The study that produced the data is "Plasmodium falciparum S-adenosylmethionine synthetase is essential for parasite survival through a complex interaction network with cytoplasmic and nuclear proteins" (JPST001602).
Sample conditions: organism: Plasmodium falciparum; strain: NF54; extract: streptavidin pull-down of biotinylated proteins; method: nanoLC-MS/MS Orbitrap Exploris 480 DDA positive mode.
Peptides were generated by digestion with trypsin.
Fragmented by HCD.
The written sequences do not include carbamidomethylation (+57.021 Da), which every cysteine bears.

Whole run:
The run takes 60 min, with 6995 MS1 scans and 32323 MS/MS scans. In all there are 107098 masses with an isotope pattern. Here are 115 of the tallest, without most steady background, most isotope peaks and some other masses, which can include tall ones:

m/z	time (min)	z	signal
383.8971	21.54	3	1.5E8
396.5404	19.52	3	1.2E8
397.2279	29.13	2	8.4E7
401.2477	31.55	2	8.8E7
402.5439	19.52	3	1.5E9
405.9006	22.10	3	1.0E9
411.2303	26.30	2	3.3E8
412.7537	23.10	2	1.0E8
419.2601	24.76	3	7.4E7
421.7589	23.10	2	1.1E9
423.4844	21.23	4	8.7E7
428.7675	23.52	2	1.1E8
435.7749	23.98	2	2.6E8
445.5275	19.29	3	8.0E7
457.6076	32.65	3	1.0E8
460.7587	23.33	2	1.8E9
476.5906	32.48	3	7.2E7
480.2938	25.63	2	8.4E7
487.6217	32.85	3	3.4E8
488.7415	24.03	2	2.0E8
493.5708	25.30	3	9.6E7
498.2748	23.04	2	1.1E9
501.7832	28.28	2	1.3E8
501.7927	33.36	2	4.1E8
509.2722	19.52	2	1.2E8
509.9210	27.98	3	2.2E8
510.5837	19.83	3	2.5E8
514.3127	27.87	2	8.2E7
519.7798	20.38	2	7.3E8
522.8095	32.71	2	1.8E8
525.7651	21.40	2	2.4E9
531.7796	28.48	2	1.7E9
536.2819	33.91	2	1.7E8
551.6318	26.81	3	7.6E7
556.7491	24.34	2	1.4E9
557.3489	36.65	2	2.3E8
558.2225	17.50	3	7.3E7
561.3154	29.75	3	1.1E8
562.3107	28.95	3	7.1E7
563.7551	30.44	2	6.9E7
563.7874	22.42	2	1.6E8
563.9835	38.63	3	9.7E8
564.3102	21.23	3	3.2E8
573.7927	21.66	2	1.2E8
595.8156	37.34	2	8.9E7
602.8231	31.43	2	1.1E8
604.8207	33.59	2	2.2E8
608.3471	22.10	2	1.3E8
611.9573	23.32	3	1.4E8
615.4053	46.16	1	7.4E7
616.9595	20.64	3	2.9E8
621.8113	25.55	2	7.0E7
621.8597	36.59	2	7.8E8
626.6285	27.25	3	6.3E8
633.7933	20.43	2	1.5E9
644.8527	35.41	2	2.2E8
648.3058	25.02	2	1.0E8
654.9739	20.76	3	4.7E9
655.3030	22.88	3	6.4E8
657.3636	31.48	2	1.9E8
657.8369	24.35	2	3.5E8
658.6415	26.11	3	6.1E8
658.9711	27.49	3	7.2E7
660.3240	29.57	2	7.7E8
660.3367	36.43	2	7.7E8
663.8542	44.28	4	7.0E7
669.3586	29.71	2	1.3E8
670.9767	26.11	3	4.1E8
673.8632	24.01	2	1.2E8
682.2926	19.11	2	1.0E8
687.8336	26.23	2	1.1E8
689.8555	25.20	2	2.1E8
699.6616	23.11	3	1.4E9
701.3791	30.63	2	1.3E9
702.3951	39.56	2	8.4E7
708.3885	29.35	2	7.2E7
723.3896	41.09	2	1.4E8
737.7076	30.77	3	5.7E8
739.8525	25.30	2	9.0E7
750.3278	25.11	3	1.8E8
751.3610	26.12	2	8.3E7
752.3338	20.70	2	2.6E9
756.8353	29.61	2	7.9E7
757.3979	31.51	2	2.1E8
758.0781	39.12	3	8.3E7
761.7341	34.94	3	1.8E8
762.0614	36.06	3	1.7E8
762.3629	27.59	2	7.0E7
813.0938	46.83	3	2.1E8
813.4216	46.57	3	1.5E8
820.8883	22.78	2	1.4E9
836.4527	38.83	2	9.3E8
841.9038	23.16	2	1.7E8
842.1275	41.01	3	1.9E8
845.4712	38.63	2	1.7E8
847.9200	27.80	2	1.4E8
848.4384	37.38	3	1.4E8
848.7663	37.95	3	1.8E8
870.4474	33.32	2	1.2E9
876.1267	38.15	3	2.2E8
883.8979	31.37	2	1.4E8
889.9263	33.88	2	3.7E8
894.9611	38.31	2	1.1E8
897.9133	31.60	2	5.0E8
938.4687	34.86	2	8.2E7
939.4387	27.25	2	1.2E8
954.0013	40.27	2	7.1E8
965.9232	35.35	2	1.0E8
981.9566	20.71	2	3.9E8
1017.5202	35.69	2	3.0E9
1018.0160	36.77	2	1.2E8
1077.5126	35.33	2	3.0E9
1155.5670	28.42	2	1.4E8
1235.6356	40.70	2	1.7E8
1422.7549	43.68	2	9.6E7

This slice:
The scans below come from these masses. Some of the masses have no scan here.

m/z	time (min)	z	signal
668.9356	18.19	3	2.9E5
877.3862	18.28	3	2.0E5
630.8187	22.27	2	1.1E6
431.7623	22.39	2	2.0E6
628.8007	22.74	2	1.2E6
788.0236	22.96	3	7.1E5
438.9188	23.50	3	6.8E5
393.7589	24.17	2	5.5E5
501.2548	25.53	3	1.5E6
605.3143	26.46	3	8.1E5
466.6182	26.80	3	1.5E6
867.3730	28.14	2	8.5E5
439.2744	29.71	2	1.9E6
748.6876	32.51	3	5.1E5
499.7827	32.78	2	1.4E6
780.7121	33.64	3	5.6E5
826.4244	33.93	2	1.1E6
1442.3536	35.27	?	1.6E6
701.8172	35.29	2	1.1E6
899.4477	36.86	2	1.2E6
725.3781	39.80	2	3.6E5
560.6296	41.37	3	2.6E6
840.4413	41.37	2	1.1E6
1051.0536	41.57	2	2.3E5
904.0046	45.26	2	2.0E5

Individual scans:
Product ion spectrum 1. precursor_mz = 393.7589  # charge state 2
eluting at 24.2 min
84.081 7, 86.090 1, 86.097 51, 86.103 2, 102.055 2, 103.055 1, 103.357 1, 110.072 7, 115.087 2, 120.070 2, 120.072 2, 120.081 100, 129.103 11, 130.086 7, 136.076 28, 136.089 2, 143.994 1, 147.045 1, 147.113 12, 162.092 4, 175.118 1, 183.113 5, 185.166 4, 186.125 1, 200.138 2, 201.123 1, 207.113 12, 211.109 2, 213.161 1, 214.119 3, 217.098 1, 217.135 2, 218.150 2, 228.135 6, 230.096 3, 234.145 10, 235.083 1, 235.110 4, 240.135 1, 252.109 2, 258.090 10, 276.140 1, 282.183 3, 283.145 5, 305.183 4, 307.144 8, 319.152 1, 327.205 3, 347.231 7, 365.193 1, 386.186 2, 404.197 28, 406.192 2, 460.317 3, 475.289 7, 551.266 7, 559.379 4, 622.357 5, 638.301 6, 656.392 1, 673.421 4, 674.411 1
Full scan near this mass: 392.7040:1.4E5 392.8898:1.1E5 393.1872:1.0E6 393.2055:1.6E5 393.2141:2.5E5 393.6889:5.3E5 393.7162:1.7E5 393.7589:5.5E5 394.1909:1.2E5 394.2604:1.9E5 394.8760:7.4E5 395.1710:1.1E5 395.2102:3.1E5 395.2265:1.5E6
Putative peptide: LNVIISK
Probability: 99%
Runners-up: none found
Peak identities: 147.113: y_1 | 234.145: y_2 | 347.231: y_3 | 460.317: y_4 | 559.379: y_5 | 673.421: y_6 | 228.135: b_2 | 327.205: b_3 | 129.103: y_1-H2O | 130.086: y_1-NH3 | 656.392: y_6-NH3 | 211.109: b_2-NH3 | 200.138: a_2 | 84.081: Imm-K-NH3 | 86.097: Imm-L/I

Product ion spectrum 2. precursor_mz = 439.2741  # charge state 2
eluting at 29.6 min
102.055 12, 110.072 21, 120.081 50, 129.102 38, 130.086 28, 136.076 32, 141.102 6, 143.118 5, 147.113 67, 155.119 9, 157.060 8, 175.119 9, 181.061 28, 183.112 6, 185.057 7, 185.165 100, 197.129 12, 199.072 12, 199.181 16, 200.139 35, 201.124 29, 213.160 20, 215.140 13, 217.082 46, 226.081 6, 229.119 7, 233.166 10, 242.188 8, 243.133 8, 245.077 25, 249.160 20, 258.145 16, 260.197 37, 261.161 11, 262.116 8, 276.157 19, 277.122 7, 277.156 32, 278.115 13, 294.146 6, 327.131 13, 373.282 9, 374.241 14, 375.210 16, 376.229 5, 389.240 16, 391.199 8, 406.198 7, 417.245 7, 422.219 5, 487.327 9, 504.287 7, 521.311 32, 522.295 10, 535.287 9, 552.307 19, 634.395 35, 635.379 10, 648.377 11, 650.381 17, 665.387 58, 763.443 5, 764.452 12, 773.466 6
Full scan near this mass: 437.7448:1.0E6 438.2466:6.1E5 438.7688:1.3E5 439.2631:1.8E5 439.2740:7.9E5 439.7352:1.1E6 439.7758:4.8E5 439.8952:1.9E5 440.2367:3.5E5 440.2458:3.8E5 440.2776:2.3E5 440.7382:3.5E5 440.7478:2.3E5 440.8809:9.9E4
Putative peptide: LVLYLEK
Probability: 98%
Runners-up: none found
Peak identities: 147.113: y_1 | 276.157: y_2 | 389.240: y_3 | 552.307: y_4 | 665.387: y_5 | 764.452: y_6 | 213.160: b_2 | 129.102: y_1-H2O | 130.086: y_1-NH3 | 258.145: y_2-H2O | 185.165: a_2 | 406.198: int(YLE) | 102.055: Imm-E | 136.076: Imm-Y

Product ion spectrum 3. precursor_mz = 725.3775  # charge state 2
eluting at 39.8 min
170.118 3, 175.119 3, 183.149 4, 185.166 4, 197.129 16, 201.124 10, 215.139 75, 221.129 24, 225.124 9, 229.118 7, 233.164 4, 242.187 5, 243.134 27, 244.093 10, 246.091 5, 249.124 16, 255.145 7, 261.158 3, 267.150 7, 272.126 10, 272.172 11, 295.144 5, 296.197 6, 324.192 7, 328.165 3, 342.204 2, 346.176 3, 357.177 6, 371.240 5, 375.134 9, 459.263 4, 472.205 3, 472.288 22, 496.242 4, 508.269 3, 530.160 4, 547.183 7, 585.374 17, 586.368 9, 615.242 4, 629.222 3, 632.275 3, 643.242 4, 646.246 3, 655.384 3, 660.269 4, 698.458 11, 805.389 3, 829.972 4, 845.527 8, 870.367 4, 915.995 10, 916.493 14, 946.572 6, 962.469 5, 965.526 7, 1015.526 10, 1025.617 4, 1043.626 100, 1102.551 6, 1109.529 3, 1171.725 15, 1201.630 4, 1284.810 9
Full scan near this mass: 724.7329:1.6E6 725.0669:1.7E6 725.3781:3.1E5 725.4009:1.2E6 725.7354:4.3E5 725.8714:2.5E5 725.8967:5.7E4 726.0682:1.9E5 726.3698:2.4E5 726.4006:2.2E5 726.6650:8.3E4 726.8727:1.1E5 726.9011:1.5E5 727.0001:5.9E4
Putative peptide: TFVSPLSNFYFK
Probability: 90%
Runners-up: none found
Peak identities: 805.389: y_6 | 1015.526: y_8 | 508.269: y_8^2 | 1102.551: y_9 | 1201.630: y_10 | 249.124: b_2 | 221.129: a_2
Apparently also in the isolation window: ELVGDMNELKPTFLITVPR (3+, m/z 724.73): 175.119: y_1 | 243.134: b_2 | 272.172: y_2 | 342.204: b_3 | 371.240: y_3 | 472.288: y_4 | 585.374: y_5 | 698.458: y_6 | 845.527: y_7 | 946.572: y_8 | 1043.626: y_9 | 1171.725: y_10 | 1284.810: y_11

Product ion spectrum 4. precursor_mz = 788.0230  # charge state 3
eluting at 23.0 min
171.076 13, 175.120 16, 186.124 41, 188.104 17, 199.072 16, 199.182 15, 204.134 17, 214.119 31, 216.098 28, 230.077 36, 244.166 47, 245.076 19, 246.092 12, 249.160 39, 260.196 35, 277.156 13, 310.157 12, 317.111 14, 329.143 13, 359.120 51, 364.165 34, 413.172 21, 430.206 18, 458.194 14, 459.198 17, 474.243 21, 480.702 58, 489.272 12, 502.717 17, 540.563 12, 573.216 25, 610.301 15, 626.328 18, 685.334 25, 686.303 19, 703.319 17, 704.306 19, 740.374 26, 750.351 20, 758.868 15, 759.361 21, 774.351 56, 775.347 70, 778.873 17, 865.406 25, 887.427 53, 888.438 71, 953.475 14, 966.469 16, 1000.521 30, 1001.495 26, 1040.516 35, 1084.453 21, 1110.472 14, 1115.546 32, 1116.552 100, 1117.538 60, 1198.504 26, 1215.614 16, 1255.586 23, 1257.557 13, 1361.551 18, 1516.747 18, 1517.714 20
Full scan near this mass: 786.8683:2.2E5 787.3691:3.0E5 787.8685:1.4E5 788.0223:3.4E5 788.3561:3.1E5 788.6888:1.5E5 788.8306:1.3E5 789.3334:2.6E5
Putative peptide: ASNDNMNVFNNTSNVNHNDIK
Probability: 90%
Runners-up: none found
Peak identities: 260.196: y_2 | 489.272: y_4 | 626.328: y_5 | 740.374: y_6 | 953.475: y_8 | 1040.516: y_9 | 1255.586: y_11 | 685.334: y_12^2 | 758.868: y_13^2 | 865.406: y_15^2 | 750.351: y_13-NH3^2

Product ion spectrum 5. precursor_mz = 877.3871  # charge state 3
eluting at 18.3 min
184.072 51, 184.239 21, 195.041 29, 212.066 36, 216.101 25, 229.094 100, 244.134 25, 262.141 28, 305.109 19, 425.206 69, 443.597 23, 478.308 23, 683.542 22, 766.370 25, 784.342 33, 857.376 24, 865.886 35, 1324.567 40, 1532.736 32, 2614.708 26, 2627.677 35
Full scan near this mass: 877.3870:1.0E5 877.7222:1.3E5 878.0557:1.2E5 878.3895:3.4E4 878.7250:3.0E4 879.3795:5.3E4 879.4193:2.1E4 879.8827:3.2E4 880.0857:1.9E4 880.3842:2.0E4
Putative peptide: NNTNDNNIYDKNNTNDNNIYDK
Probability: 90%
Runners-up: none found
Peak identities: 262.141: y_2 | 425.206: y_3 | 766.370: y_6 | 1324.567: y_11 | 784.342: y_13^2 | 865.886: y_14^2 | 229.094: b_2 | 857.376: y_14-NH3^2 | 212.066: b_2-NH3

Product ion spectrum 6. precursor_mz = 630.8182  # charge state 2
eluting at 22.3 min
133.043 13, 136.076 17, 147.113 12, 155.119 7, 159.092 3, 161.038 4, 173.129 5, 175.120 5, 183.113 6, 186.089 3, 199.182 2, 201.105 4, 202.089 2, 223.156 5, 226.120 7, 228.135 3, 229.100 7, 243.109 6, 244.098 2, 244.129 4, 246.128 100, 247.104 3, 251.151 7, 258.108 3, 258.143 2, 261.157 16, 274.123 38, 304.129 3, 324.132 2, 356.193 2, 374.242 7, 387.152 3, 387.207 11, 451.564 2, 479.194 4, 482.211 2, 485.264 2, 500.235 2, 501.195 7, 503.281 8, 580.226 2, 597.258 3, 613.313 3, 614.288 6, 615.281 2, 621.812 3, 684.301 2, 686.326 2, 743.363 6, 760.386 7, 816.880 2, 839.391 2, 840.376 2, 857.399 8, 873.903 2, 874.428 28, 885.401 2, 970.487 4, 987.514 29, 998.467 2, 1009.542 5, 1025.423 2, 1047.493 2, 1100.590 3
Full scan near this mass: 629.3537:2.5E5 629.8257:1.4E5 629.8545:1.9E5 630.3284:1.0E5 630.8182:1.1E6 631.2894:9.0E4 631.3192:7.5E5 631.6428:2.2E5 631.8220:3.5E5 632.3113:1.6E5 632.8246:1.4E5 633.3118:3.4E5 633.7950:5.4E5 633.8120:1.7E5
Putative peptide: CLLNQEEINK
Probability: 99%
Runners-up: none found
Peak identities: 147.113: y_1 | 261.157: y_2 | 374.242: y_3 | 503.281: y_4 | 760.386: y_6 | 874.428: y_7 | 987.514: y_8 | 1100.590: y_9 | 274.123: b_2 | 387.207: b_3 | 244.129: y_2-NH3 | 743.363: y_6-NH3 | 857.399: y_7-NH3 | 970.487: y_8-NH3 | 133.043: a_1 | 246.128: a_2 | 621.812: prec-H2O^2 | 228.135: int(LN) | 243.109: int(NQ) | 258.108: int(QE) | 356.193: int(LNQ) | 387.152: int(QEE) | 500.235: int(QEEI) | 501.195: int(NQEE)

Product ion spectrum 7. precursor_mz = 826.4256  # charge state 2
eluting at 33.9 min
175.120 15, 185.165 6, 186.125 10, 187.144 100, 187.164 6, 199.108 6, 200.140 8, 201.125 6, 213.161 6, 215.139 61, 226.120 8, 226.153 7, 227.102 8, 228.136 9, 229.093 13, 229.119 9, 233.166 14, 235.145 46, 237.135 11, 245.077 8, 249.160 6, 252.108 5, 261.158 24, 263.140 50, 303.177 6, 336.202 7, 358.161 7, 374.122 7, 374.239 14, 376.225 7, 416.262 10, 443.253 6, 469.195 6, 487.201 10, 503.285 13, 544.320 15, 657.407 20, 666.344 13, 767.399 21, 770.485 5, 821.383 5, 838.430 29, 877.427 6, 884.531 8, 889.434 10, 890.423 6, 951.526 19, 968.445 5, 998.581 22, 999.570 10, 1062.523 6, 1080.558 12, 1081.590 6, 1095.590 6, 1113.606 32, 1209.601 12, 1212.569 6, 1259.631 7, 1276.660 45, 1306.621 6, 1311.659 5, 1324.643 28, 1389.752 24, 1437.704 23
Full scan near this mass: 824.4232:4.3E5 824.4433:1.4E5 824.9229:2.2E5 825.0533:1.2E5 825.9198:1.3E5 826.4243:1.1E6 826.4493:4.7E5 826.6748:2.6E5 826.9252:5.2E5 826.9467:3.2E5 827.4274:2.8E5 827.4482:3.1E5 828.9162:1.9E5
Putative peptide: TLLDEEIATYELNK
Probability: 99%
Runners-up: none found
Peak identities: 261.158: y_2 | 374.239: y_3 | 503.285: y_4 | 666.344: y_5 | 767.399: y_6 | 838.430: y_7 | 951.526: y_8 | 1080.558: y_9 | 1209.601: y_10 | 1324.643: y_11 | 1437.704: y_12 | 215.139: b_2 | 443.253: b_4 | 1306.621: y_11-H2O | 187.144: a_2 | 200.140: int(LN-CO) | 201.125: int(LD-CO) | 228.136: int(LN) | 229.119: int(LD) | 245.077: int(DE) | 358.161: int(LDE) | 374.122: int(DEE) | 487.201: int(LDEE)

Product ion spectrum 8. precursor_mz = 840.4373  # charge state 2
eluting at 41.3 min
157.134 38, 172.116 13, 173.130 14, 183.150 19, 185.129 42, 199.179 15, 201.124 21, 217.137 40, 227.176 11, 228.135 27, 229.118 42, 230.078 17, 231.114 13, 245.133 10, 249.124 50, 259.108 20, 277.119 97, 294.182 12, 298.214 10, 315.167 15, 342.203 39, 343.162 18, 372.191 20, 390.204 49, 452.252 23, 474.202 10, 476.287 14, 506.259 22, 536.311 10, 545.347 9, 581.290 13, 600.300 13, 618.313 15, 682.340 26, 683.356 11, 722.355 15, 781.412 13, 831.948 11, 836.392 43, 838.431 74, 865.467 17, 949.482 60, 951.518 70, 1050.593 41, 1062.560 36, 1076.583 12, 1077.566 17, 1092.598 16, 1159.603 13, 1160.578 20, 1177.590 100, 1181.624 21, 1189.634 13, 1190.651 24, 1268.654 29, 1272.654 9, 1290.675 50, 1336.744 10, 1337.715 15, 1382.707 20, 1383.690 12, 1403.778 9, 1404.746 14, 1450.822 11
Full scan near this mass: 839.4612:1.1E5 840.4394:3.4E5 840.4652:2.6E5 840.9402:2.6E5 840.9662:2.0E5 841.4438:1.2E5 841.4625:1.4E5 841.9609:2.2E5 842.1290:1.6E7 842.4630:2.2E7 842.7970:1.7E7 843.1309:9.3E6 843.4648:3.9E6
Putative peptide: EFLIDILNDMSNKK
Probability: 99%
Runners-up: none found
Peak identities: 476.287: y_4 | 722.355: y_6 | 836.392: y_7 | 949.482: y_8 | 1062.560: y_9 | 1177.590: y_10 | 1290.675: y_11 | 1403.778: y_12 | 277.119: b_2 | 390.204: b_3 | 618.313: b_5 | 1160.578: y_10-NH3 | 1272.654: y_11-H2O | 259.108: b_2-H2O | 372.191: b_3-H2O | 600.300: b_5-H2O | 249.124: a_2 | 342.203: int(LID) | 343.162: int(LND) | 474.202: int(LNDM)

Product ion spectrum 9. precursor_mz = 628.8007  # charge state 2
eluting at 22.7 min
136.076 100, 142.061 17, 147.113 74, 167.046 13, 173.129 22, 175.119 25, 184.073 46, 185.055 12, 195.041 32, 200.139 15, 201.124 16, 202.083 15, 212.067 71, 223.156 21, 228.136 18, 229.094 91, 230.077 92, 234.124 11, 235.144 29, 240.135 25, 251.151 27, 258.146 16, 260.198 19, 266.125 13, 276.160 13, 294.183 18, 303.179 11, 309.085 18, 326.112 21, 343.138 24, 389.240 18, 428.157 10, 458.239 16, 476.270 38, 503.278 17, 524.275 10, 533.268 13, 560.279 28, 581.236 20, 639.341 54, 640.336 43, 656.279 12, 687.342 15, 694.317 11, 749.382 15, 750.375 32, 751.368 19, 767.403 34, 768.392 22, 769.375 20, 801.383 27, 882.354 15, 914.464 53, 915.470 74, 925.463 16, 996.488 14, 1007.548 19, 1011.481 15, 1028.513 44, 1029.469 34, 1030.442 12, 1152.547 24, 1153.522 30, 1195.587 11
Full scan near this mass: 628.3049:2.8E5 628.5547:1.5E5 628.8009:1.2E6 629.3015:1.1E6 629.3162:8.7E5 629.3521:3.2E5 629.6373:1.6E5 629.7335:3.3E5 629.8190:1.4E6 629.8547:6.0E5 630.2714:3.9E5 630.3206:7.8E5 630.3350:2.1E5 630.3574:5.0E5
Putative peptide: NNNFQYSLEK
Probability: 99%
Runners-up: none found
Peak identities: 147.113: y_1 | 276.160: y_2 | 389.240: y_3 | 476.270: y_4 | 639.341: y_5 | 767.403: y_6 | 914.464: y_7 | 1028.513: y_8 | 229.094: b_2 | 343.138: b_3 | 258.146: y_2-H2O | 749.382: y_6-H2O | 750.375: y_6-NH3 | 1011.481: y_8-NH3 | 212.067: b_2-NH3 | 326.112: b_3-NH3 | 173.129: int(SL-CO) | 201.124: int(SL) | 136.076: Imm-Y

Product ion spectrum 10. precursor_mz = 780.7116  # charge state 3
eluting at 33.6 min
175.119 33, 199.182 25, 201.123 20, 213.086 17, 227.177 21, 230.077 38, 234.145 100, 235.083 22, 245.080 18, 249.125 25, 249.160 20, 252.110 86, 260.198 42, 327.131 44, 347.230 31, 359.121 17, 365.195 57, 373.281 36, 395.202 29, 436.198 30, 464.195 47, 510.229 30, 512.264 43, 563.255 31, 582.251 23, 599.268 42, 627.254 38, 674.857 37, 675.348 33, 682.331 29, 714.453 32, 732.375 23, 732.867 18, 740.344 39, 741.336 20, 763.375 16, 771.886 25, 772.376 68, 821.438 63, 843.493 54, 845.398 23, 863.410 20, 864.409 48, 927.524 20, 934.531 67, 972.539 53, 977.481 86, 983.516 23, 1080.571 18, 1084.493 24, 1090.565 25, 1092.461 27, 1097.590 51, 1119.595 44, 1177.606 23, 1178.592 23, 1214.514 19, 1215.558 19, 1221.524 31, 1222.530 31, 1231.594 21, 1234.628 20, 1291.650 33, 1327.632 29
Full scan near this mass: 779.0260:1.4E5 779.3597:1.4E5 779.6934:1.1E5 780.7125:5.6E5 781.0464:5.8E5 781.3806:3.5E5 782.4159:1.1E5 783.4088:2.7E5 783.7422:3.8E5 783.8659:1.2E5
Putative peptide: NHIFSTYNDEFEENNLLLK
Probability: 99%
Runners-up: none found
Peak identities: 260.198: y_2 | 373.281: y_3 | 714.453: y_6 | 843.493: y_7 | 972.539: y_8 | 1119.595: y_9 | 252.110: b_2 | 365.195: b_3 | 512.264: b_4 | 863.410: b_7 | 1221.524: b_10 | 235.083: b_2-NH3 | 845.398: b_7-H2O | 359.121: int(NDE) | 1222.530: b_10 iso1

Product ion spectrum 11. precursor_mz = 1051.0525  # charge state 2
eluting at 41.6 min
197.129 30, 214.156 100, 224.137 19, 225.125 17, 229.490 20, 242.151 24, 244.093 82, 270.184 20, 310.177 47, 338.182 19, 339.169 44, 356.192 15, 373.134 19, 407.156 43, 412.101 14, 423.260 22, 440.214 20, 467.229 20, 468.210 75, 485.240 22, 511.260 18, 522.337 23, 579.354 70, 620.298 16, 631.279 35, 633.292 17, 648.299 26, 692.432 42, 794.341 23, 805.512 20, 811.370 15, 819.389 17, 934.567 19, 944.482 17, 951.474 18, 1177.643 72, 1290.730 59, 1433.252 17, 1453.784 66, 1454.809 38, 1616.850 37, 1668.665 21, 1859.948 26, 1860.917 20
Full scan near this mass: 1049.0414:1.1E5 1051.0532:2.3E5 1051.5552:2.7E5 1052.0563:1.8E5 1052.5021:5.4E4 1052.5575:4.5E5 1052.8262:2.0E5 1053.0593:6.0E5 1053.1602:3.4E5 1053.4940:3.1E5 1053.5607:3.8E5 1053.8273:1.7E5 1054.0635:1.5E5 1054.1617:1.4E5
Putative peptide: QINEYYINEEIIGVIYK
Probability: 99%
Runners-up: none found
Peak identities: 310.177: y_2 | 423.260: y_3 | 522.337: y_4 | 579.354: y_5 | 692.432: y_6 | 805.512: y_7 | 934.567: y_8 | 1177.643: y_10 | 1290.730: y_11 | 1453.784: y_12 | 1616.850: y_13 | 1859.948: y_15 | 242.151: b_2 | 356.192: b_3 | 485.240: b_4 | 648.299: b_5 | 811.370: b_6 | 224.137: b_2-H2O | 225.125: b_2-NH3 | 338.182: b_3-H2O | 339.169: b_3-NH3 | 467.229: b_4-H2O | 468.210: b_4-NH3 | 631.279: b_5-NH3 | 794.341: b_6-NH3 | 214.156: a_2 | 244.093: int(NE) | 270.184: int(IGV) | 373.134: int(NEE) | 407.156: int(NEY)

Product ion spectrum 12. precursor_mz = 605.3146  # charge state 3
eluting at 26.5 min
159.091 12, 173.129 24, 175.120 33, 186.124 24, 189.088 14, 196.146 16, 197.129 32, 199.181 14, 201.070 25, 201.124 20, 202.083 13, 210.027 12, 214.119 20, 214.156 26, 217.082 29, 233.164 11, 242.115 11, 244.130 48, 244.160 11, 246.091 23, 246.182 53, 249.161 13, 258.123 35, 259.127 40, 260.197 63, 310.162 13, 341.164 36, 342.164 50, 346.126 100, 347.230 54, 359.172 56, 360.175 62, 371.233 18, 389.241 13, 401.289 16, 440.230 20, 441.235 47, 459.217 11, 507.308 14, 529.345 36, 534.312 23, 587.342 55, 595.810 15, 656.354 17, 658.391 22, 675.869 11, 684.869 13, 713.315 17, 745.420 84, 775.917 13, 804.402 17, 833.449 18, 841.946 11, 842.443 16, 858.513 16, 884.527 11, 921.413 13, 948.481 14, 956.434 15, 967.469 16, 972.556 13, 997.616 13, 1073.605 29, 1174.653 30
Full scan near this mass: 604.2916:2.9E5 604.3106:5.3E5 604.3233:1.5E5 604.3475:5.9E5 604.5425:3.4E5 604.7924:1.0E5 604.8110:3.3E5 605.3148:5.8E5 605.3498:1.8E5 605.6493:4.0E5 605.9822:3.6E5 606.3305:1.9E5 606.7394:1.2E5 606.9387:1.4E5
Putative peptide: MNSIGHTTNISEQLIR
Probability: 99%
Runners-up: none found
Peak identities: 175.120: y_1 | 401.289: y_3 | 529.345: y_4 | 658.391: y_5 | 745.420: y_6 | 858.513: y_7 | 972.556: y_8 | 1073.605: y_9 | 1174.653: y_10 | 656.354: y_11^2 | 684.869: y_12^2 | 841.946: y_15^2 | 246.091: b_2 | 956.434: b_9 | 675.869: y_12-H2O^2 | 775.917: y_14-H2O^2 | 842.443: y_15^2 iso1

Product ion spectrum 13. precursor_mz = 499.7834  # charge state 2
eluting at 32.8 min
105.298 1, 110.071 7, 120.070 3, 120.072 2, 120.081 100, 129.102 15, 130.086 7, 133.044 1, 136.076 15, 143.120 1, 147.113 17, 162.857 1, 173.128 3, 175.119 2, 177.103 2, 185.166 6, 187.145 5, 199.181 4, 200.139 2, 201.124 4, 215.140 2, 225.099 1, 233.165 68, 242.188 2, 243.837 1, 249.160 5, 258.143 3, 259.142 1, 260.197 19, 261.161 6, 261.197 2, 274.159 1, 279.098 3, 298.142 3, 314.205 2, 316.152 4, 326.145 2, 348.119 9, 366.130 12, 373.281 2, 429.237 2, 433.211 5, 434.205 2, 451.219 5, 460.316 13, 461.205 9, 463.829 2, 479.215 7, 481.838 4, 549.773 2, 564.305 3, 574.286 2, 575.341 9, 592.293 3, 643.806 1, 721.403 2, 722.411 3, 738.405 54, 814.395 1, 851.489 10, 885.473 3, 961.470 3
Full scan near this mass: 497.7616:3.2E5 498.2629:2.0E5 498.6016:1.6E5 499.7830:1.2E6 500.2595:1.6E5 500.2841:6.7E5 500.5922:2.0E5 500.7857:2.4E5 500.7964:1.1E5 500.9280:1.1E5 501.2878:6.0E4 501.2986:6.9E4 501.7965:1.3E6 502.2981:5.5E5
Putative peptide: FIYDSILK
Probability: 99%
Runners-up: none found
Peak identities: 147.113: y_1 | 260.197: y_2 | 373.281: y_3 | 460.316: y_4 | 575.341: y_5 | 738.405: y_6 | 851.489: y_7 | 261.161: b_2 | 129.102: y_1-H2O | 130.086: y_1-NH3 | 242.188: y_2-H2O | 233.165: a_2 | 173.128: int(SI-CO) | 201.124: int(SI) | 279.098: int(YD) | 298.142: int(DSI-H2O) | 316.152: int(DSI) | 348.119: int(YDS-H2O) | 366.130: int(YDS) | 429.237: int(DSIL) | 479.215: int(IYDS) | 120.081: Imm-F | 136.076: Imm-Y

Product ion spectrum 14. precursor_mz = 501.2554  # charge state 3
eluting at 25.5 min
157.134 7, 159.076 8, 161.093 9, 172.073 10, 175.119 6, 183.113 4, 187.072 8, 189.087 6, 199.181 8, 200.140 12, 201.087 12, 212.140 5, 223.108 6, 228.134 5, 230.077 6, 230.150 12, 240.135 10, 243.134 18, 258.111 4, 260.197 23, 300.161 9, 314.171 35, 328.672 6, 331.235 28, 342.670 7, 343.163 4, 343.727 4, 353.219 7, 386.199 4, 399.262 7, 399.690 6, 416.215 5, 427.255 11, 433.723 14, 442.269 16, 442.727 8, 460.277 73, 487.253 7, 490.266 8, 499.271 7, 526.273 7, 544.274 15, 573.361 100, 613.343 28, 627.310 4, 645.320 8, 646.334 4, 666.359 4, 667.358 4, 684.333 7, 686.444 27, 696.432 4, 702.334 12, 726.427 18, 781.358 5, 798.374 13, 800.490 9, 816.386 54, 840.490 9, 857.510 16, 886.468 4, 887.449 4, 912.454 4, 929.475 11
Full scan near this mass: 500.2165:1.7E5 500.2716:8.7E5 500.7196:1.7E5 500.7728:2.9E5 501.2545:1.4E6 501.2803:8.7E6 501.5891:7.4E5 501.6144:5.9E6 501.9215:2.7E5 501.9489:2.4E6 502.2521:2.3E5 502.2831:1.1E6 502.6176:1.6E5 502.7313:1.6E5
Putative peptide: TSMNDNLISTHLR
Probability: 90%
Runners-up: none found
Peak identities: 175.119: y_1 | 613.343: y_5 | 726.427: y_6 | 189.087: b_2 | 526.273: y_9-NH3^2 | 161.093: a_2
Apparently also in the isolation window: TKGEAGTGNIIEAIK (3+, m/z 501.28): 230.150: b_2 | 260.197: y_2 | 331.235: y_3 | 416.215: b_4 | 460.277: y_4 | 487.253: b_5 | 544.274: b_6 | 573.361: y_5 | 645.320: b_7 | 686.444: y_6 | 800.490: y_7 | 816.386: b_9 | 857.510: y_8 | 929.475: b_10

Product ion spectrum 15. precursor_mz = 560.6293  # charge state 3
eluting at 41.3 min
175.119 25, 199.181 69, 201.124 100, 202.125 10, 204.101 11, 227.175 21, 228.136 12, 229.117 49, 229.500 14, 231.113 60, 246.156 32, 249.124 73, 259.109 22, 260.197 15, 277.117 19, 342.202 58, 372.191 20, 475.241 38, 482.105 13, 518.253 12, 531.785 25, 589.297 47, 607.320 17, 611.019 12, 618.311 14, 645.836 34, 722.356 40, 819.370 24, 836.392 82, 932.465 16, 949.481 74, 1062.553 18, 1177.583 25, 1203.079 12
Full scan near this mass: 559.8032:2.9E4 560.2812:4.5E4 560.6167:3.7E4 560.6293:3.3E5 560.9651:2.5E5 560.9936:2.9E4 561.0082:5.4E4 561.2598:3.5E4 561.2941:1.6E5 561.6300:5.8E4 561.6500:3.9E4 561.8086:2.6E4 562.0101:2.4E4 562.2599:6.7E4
The same neutral mass as scan 8, at another charge and at about the same time. Recurring here: scan 8's b_2, b_5, y_6, y_7, y_8, y_9 and y_10.
Putative peptide: EFLIDILNDMSNKK
Probability: 99%
Runners-up: none found
Peak identities: 607.320: y_5 | 722.356: y_6 | 836.392: y_7 | 949.481: y_8 | 475.241: y_8^2 | 1062.553: y_9 | 531.785: y_9^2 | 1177.583: y_10 | 589.297: y_10^2 | 645.836: y_11^2 | 277.117: b_2 | 618.311: b_5 | 819.370: y_7-NH3 | 259.109: b_2-H2O | 372.191: b_3-H2O | 249.124: a_2 | 199.181: int(LI-CO) | 201.124: int(ID-CO) | 227.175: int(LI) | 229.117: int(ID) | 342.202: int(LID) | 202.125: int(ID-CO) iso1

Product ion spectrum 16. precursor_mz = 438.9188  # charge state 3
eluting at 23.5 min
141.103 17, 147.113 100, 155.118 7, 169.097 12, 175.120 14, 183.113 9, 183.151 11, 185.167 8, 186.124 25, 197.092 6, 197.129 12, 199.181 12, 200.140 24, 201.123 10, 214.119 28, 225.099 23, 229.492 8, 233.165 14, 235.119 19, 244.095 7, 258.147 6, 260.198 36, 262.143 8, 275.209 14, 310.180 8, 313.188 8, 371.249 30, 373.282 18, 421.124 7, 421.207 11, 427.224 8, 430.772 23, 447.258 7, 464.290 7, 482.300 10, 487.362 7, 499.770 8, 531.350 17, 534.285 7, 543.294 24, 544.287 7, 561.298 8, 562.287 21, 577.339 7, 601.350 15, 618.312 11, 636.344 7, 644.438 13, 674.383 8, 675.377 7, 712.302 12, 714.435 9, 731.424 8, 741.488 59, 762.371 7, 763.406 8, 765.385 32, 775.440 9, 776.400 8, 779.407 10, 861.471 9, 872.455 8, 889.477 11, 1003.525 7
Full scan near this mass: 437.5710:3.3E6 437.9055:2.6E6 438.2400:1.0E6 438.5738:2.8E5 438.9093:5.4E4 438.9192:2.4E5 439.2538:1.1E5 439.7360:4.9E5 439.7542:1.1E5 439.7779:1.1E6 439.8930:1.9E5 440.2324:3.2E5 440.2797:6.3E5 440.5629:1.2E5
Putative peptide: VNVLNTLNGDKK
Probability: 99%
Runners-up: none found
Peak identities: 147.113: y_1 | 275.209: y_2 | 447.258: y_4 | 561.298: y_5 | 674.383: y_6 | 775.440: y_7 | 889.477: y_8 | 214.119: b_2 | 313.188: b_3 | 543.294: y_5-H2O | 872.455: y_8-NH3 | 197.092: b_2-NH3 | 186.124: a_2

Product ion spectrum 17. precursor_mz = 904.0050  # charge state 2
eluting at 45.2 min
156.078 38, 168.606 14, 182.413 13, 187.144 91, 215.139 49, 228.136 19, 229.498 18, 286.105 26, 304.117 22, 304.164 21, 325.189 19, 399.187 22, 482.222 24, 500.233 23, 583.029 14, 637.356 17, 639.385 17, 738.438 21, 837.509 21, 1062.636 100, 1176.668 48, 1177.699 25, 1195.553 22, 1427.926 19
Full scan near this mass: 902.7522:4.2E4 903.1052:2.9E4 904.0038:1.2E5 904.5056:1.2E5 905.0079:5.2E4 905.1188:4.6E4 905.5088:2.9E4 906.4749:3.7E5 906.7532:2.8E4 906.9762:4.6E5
Putative peptide: TITDSINPQVVVSLLAH
Probability: 90%
Runners-up: none found
Peak identities: 156.078: y_1 | 639.385: y_6 | 738.438: y_7 | 837.509: y_8 | 1062.636: y_10 | 1176.668: y_11 | 215.139: b_2 | 500.233: b_5-H2O | 187.144: a_2 | 228.136: int(IN) | 325.189: int(INP)

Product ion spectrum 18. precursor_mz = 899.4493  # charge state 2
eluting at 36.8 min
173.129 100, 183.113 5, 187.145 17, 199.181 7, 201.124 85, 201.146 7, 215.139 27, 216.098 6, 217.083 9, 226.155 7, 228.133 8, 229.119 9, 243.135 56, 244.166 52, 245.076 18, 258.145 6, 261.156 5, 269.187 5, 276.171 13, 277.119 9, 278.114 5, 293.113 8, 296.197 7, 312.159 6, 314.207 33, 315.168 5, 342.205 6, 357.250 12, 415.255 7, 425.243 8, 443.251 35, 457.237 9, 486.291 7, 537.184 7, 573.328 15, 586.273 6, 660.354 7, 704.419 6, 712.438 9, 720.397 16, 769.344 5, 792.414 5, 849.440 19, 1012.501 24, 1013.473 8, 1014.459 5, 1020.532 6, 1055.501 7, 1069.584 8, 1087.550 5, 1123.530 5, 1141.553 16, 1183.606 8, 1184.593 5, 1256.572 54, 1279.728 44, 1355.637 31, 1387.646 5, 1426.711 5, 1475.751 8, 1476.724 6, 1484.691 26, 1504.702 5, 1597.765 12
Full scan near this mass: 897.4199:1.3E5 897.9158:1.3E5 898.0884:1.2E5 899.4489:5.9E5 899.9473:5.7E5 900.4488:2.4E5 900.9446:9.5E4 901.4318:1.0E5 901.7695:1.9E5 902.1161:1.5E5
Putative peptide: SILEVDEYEFSELPK
Probability: 99%
Runners-up: none found
Peak identities: 244.166: y_2 | 357.250: y_3 | 486.291: y_4 | 573.328: y_5 | 720.397: y_6 | 849.440: y_7 | 1012.501: y_8 | 1141.553: y_9 | 1256.572: y_10 | 1355.637: y_11 | 1484.691: y_12 | 1597.765: y_13 | 201.124: b_2 | 314.207: b_3 | 443.251: b_4 | 226.155: y_2-H2O | 1123.530: y_9-H2O | 183.113: b_2-H2O | 296.197: b_3-H2O | 425.243: b_4-H2O | 173.129: a_2 | 415.255: a_4 | 215.139: int(LE-CO) | 217.083: int(SE) | 229.119: int(EV) | 243.135: int(LE) | 245.076: int(DE) | 277.119: int(EF) | 293.113: int(EY) | 342.205: int(LEV) | 537.184: int(DEYE)

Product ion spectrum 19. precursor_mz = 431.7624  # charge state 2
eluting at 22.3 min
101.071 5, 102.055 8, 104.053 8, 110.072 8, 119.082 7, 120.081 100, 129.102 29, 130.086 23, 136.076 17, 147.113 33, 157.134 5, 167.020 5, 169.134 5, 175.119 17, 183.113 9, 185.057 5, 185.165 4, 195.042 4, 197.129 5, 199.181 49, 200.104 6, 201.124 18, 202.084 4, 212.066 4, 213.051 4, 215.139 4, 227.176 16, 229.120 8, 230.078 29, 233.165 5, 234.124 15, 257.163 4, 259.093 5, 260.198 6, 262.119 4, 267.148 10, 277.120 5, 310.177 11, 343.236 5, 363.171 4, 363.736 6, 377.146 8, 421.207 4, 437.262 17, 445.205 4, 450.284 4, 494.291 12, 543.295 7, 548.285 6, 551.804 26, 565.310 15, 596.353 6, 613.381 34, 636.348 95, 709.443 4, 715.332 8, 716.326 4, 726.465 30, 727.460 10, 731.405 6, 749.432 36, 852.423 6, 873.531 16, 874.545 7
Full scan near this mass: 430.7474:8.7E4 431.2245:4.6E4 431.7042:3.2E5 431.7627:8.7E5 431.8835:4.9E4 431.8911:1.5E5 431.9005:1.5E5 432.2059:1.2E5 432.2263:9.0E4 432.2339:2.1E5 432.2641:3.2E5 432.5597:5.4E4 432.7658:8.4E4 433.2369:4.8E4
Putative peptide: no confident match

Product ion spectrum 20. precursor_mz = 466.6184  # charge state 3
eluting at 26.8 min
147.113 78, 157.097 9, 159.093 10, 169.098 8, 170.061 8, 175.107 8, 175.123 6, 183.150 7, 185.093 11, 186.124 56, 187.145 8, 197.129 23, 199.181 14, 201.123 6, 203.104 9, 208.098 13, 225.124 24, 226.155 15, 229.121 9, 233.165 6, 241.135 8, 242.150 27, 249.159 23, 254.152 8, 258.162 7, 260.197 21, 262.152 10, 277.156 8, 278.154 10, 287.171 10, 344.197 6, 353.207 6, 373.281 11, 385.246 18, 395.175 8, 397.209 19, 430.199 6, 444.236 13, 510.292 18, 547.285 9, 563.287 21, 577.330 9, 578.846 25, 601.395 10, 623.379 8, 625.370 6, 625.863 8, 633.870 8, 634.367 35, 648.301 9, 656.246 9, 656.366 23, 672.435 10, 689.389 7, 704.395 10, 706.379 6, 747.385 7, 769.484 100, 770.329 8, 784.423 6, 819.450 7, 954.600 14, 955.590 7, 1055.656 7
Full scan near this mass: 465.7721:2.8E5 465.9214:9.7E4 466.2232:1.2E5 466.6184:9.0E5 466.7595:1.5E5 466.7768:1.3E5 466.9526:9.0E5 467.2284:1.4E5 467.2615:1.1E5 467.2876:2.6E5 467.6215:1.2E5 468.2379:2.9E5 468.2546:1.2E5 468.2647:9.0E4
Putative peptide: IQTTGKPAIDILK
Probability: 99%
Runners-up: none found
Peak identities: 147.113: y_1 | 260.197: y_2 | 373.281: y_3 | 187.145: y_3^2 | 601.395: y_5 | 672.435: y_6 | 769.484: y_7 | 385.246: y_7^2 | 954.600: y_9 | 1055.656: y_10 | 578.846: y_11^2 | 242.150: b_2 | 633.870: y_12-H2O^2 | 634.367: y_12-NH3^2 | 225.124: b_2-NH3 | 169.098: int(PA) | 175.107: int(TT-CO) | 185.093: int(TT-H2O) | 186.124: int(GK) | 201.123: int(ID-CO) | 203.104: int(TT) | 226.155: int(KP) | 229.121: int(ID) | 287.171: int(TGK) | 397.209: int(PAID) | 510.292: int(PAIDI) | 623.379: int(PAIDIL)

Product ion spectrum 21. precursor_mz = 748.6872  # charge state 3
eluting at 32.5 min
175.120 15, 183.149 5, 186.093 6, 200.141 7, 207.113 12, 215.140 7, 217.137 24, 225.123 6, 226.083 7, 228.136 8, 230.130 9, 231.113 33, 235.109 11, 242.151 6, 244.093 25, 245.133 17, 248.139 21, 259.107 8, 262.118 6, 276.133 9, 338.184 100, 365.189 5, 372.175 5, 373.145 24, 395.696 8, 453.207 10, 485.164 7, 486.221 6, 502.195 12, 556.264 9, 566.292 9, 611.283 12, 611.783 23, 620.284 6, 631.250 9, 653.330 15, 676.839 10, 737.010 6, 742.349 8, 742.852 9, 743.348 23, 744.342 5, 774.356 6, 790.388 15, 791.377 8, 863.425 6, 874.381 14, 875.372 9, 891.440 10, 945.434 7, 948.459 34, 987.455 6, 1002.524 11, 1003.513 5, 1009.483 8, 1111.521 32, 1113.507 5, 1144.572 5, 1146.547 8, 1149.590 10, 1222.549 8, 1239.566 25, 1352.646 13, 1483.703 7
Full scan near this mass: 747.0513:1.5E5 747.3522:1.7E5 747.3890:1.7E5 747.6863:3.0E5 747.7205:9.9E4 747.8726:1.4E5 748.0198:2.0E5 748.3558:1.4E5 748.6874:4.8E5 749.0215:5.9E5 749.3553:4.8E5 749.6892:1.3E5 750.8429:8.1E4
Putative peptide: QFNEELMIQYGTHSIDYR
Probability: 99%
Runners-up: none found
Peak identities: 175.120: y_1 | 338.184: y_2 | 453.207: y_3 | 566.292: y_4 | 653.330: y_5 | 790.388: y_6 | 395.696: y_6^2 | 891.440: y_7 | 948.459: y_8 | 1111.521: y_9 | 556.264: y_9^2 | 1239.566: y_10 | 620.284: y_10^2 | 1352.646: y_11 | 676.839: y_11^2 | 1483.703: y_12 | 742.349: y_12^2 | 863.425: y_14^2 | 276.133: b_2 | 1222.549: y_10-NH3 | 611.283: y_10-H2O^2 | 611.783: y_10-NH3^2 | 259.107: b_2-NH3 | 373.145: b_3-NH3 | 502.195: b_4-NH3 | 743.348: b_6-H2O | 874.381: b_7-H2O | 875.372: b_7-NH3 | 987.455: b_8-H2O | 945.434: b_16-NH3^2 | 248.139: a_2 | 217.137: int(LM-CO) | 226.083: int(NE-H2O) | 242.151: int(IQ) | 244.093: int(NE) | 245.133: int(LM) | 262.118: int(FN) | 372.175: int(EEL) | 486.221: int(NEEL) | 742.852: y_12^2 iso1

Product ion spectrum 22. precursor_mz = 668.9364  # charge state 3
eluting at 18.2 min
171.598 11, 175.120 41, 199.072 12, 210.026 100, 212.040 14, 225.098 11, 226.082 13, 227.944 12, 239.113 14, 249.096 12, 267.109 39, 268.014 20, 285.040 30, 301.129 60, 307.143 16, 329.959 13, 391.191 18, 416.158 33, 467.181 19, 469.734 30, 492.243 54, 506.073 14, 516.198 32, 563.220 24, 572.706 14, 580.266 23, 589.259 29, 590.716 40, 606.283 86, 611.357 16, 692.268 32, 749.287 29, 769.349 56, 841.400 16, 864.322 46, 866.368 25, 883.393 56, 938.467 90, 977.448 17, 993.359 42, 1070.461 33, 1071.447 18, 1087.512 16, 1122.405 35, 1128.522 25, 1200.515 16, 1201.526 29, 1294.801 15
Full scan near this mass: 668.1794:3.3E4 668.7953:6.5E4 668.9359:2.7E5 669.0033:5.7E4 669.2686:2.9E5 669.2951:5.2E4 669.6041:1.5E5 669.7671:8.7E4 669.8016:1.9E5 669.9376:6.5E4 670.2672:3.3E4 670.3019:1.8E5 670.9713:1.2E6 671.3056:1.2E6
Putative peptide: YHDFEGDEENYNTSER
Probability: 99%
Runners-up: none found
Peak identities: 175.120: y_1 | 391.191: y_3 | 492.243: y_4 | 606.283: y_5 | 769.349: y_6 | 883.393: y_7 | 301.129: b_2 | 416.158: b_3 | 563.220: b_4 | 692.268: b_5 | 749.287: b_6 | 864.322: b_7 | 993.359: b_8 | 1122.405: b_9 | 589.259: y_5-NH3 | 866.368: y_7-NH3

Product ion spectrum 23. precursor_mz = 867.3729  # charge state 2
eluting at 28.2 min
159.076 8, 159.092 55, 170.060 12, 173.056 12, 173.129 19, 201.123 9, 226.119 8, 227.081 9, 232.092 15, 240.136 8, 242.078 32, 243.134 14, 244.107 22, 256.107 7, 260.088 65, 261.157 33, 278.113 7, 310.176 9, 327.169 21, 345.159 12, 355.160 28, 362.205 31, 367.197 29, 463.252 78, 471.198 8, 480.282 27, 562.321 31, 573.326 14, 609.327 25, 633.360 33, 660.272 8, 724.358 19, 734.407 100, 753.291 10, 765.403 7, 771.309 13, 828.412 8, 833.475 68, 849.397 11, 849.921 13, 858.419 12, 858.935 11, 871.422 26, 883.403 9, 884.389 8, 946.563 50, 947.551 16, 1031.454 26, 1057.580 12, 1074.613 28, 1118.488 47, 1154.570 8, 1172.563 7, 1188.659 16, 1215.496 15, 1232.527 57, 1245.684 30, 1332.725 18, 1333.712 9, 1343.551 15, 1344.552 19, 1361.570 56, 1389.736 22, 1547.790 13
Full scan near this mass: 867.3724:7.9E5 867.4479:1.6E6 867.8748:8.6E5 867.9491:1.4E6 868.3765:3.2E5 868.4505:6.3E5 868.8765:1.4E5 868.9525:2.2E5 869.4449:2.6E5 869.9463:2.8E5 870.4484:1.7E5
Putative peptide: DGSIENSCFDELGYK
Probability: 99%
Runners-up: none found
Peak identities: 310.176: y_2 | 367.197: y_3 | 480.282: y_4 | 609.327: y_5 | 724.358: y_6 | 871.422: y_7 | 1031.454: y_8 | 1118.488: y_9 | 1232.527: y_10 | 1361.570: y_11 | 173.056: b_2 | 260.088: b_3 | 463.252: y_4-NH3 | 1215.496: y_10-NH3 | 1343.551: y_11-H2O | 1344.552: y_11-NH3 | 242.078: b_3-H2O | 355.160: b_4-H2O | 232.092: a_3 | 173.129: int(SI-CO) | 201.123: int(SI) | 243.134: int(IE)
Apparently also in the isolation window: WGTGSGNQLVTAVTTNK (2+, m/z 867.45): 244.107: b_2 | 261.157: y_2 | 345.159: b_3 | 362.205: y_3 | 562.321: y_5 | 633.360: y_6 | 660.272: b_7 | 734.407: y_7 | 833.475: y_8 | 946.563: y_9 | 1074.613: y_10 | 1188.659: y_11 | 1245.684: y_12 | 1389.736: y_14

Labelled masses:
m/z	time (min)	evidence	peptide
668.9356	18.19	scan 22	YHDFEGDEENYNTSER
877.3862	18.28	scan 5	NNTNDNNIYDKNNTNDNNIYDK
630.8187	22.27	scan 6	CLLNQEEINK
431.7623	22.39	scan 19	no label
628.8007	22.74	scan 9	NNNFQYSLEK
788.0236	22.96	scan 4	ASNDNMNVFNNTSNVNHNDIK
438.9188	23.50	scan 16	VNVLNTLNGDKK
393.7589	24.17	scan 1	LNVIISK
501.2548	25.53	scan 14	TSMNDNLISTHLR
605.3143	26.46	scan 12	MNSIGHTTNISEQLIR
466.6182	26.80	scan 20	IQTTGKPAIDILK
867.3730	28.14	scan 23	DGSIENSCFDELGYK
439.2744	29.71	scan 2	LVLYLEK
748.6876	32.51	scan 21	QFNEELMIQYGTHSIDYR
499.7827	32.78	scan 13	FIYDSILK
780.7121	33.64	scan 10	NHIFSTYNDEFEENNLLLK
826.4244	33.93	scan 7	TLLDEEIATYELNK
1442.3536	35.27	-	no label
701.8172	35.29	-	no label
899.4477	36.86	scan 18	SILEVDEYEFSELPK
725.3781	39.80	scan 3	TFVSPLSNFYFK
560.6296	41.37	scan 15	EFLIDILNDMSNKK
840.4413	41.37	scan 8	EFLIDILNDMSNKK
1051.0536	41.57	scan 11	QINEYYINEEIIGVIYK
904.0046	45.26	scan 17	TITDSINPQVVVSLLAH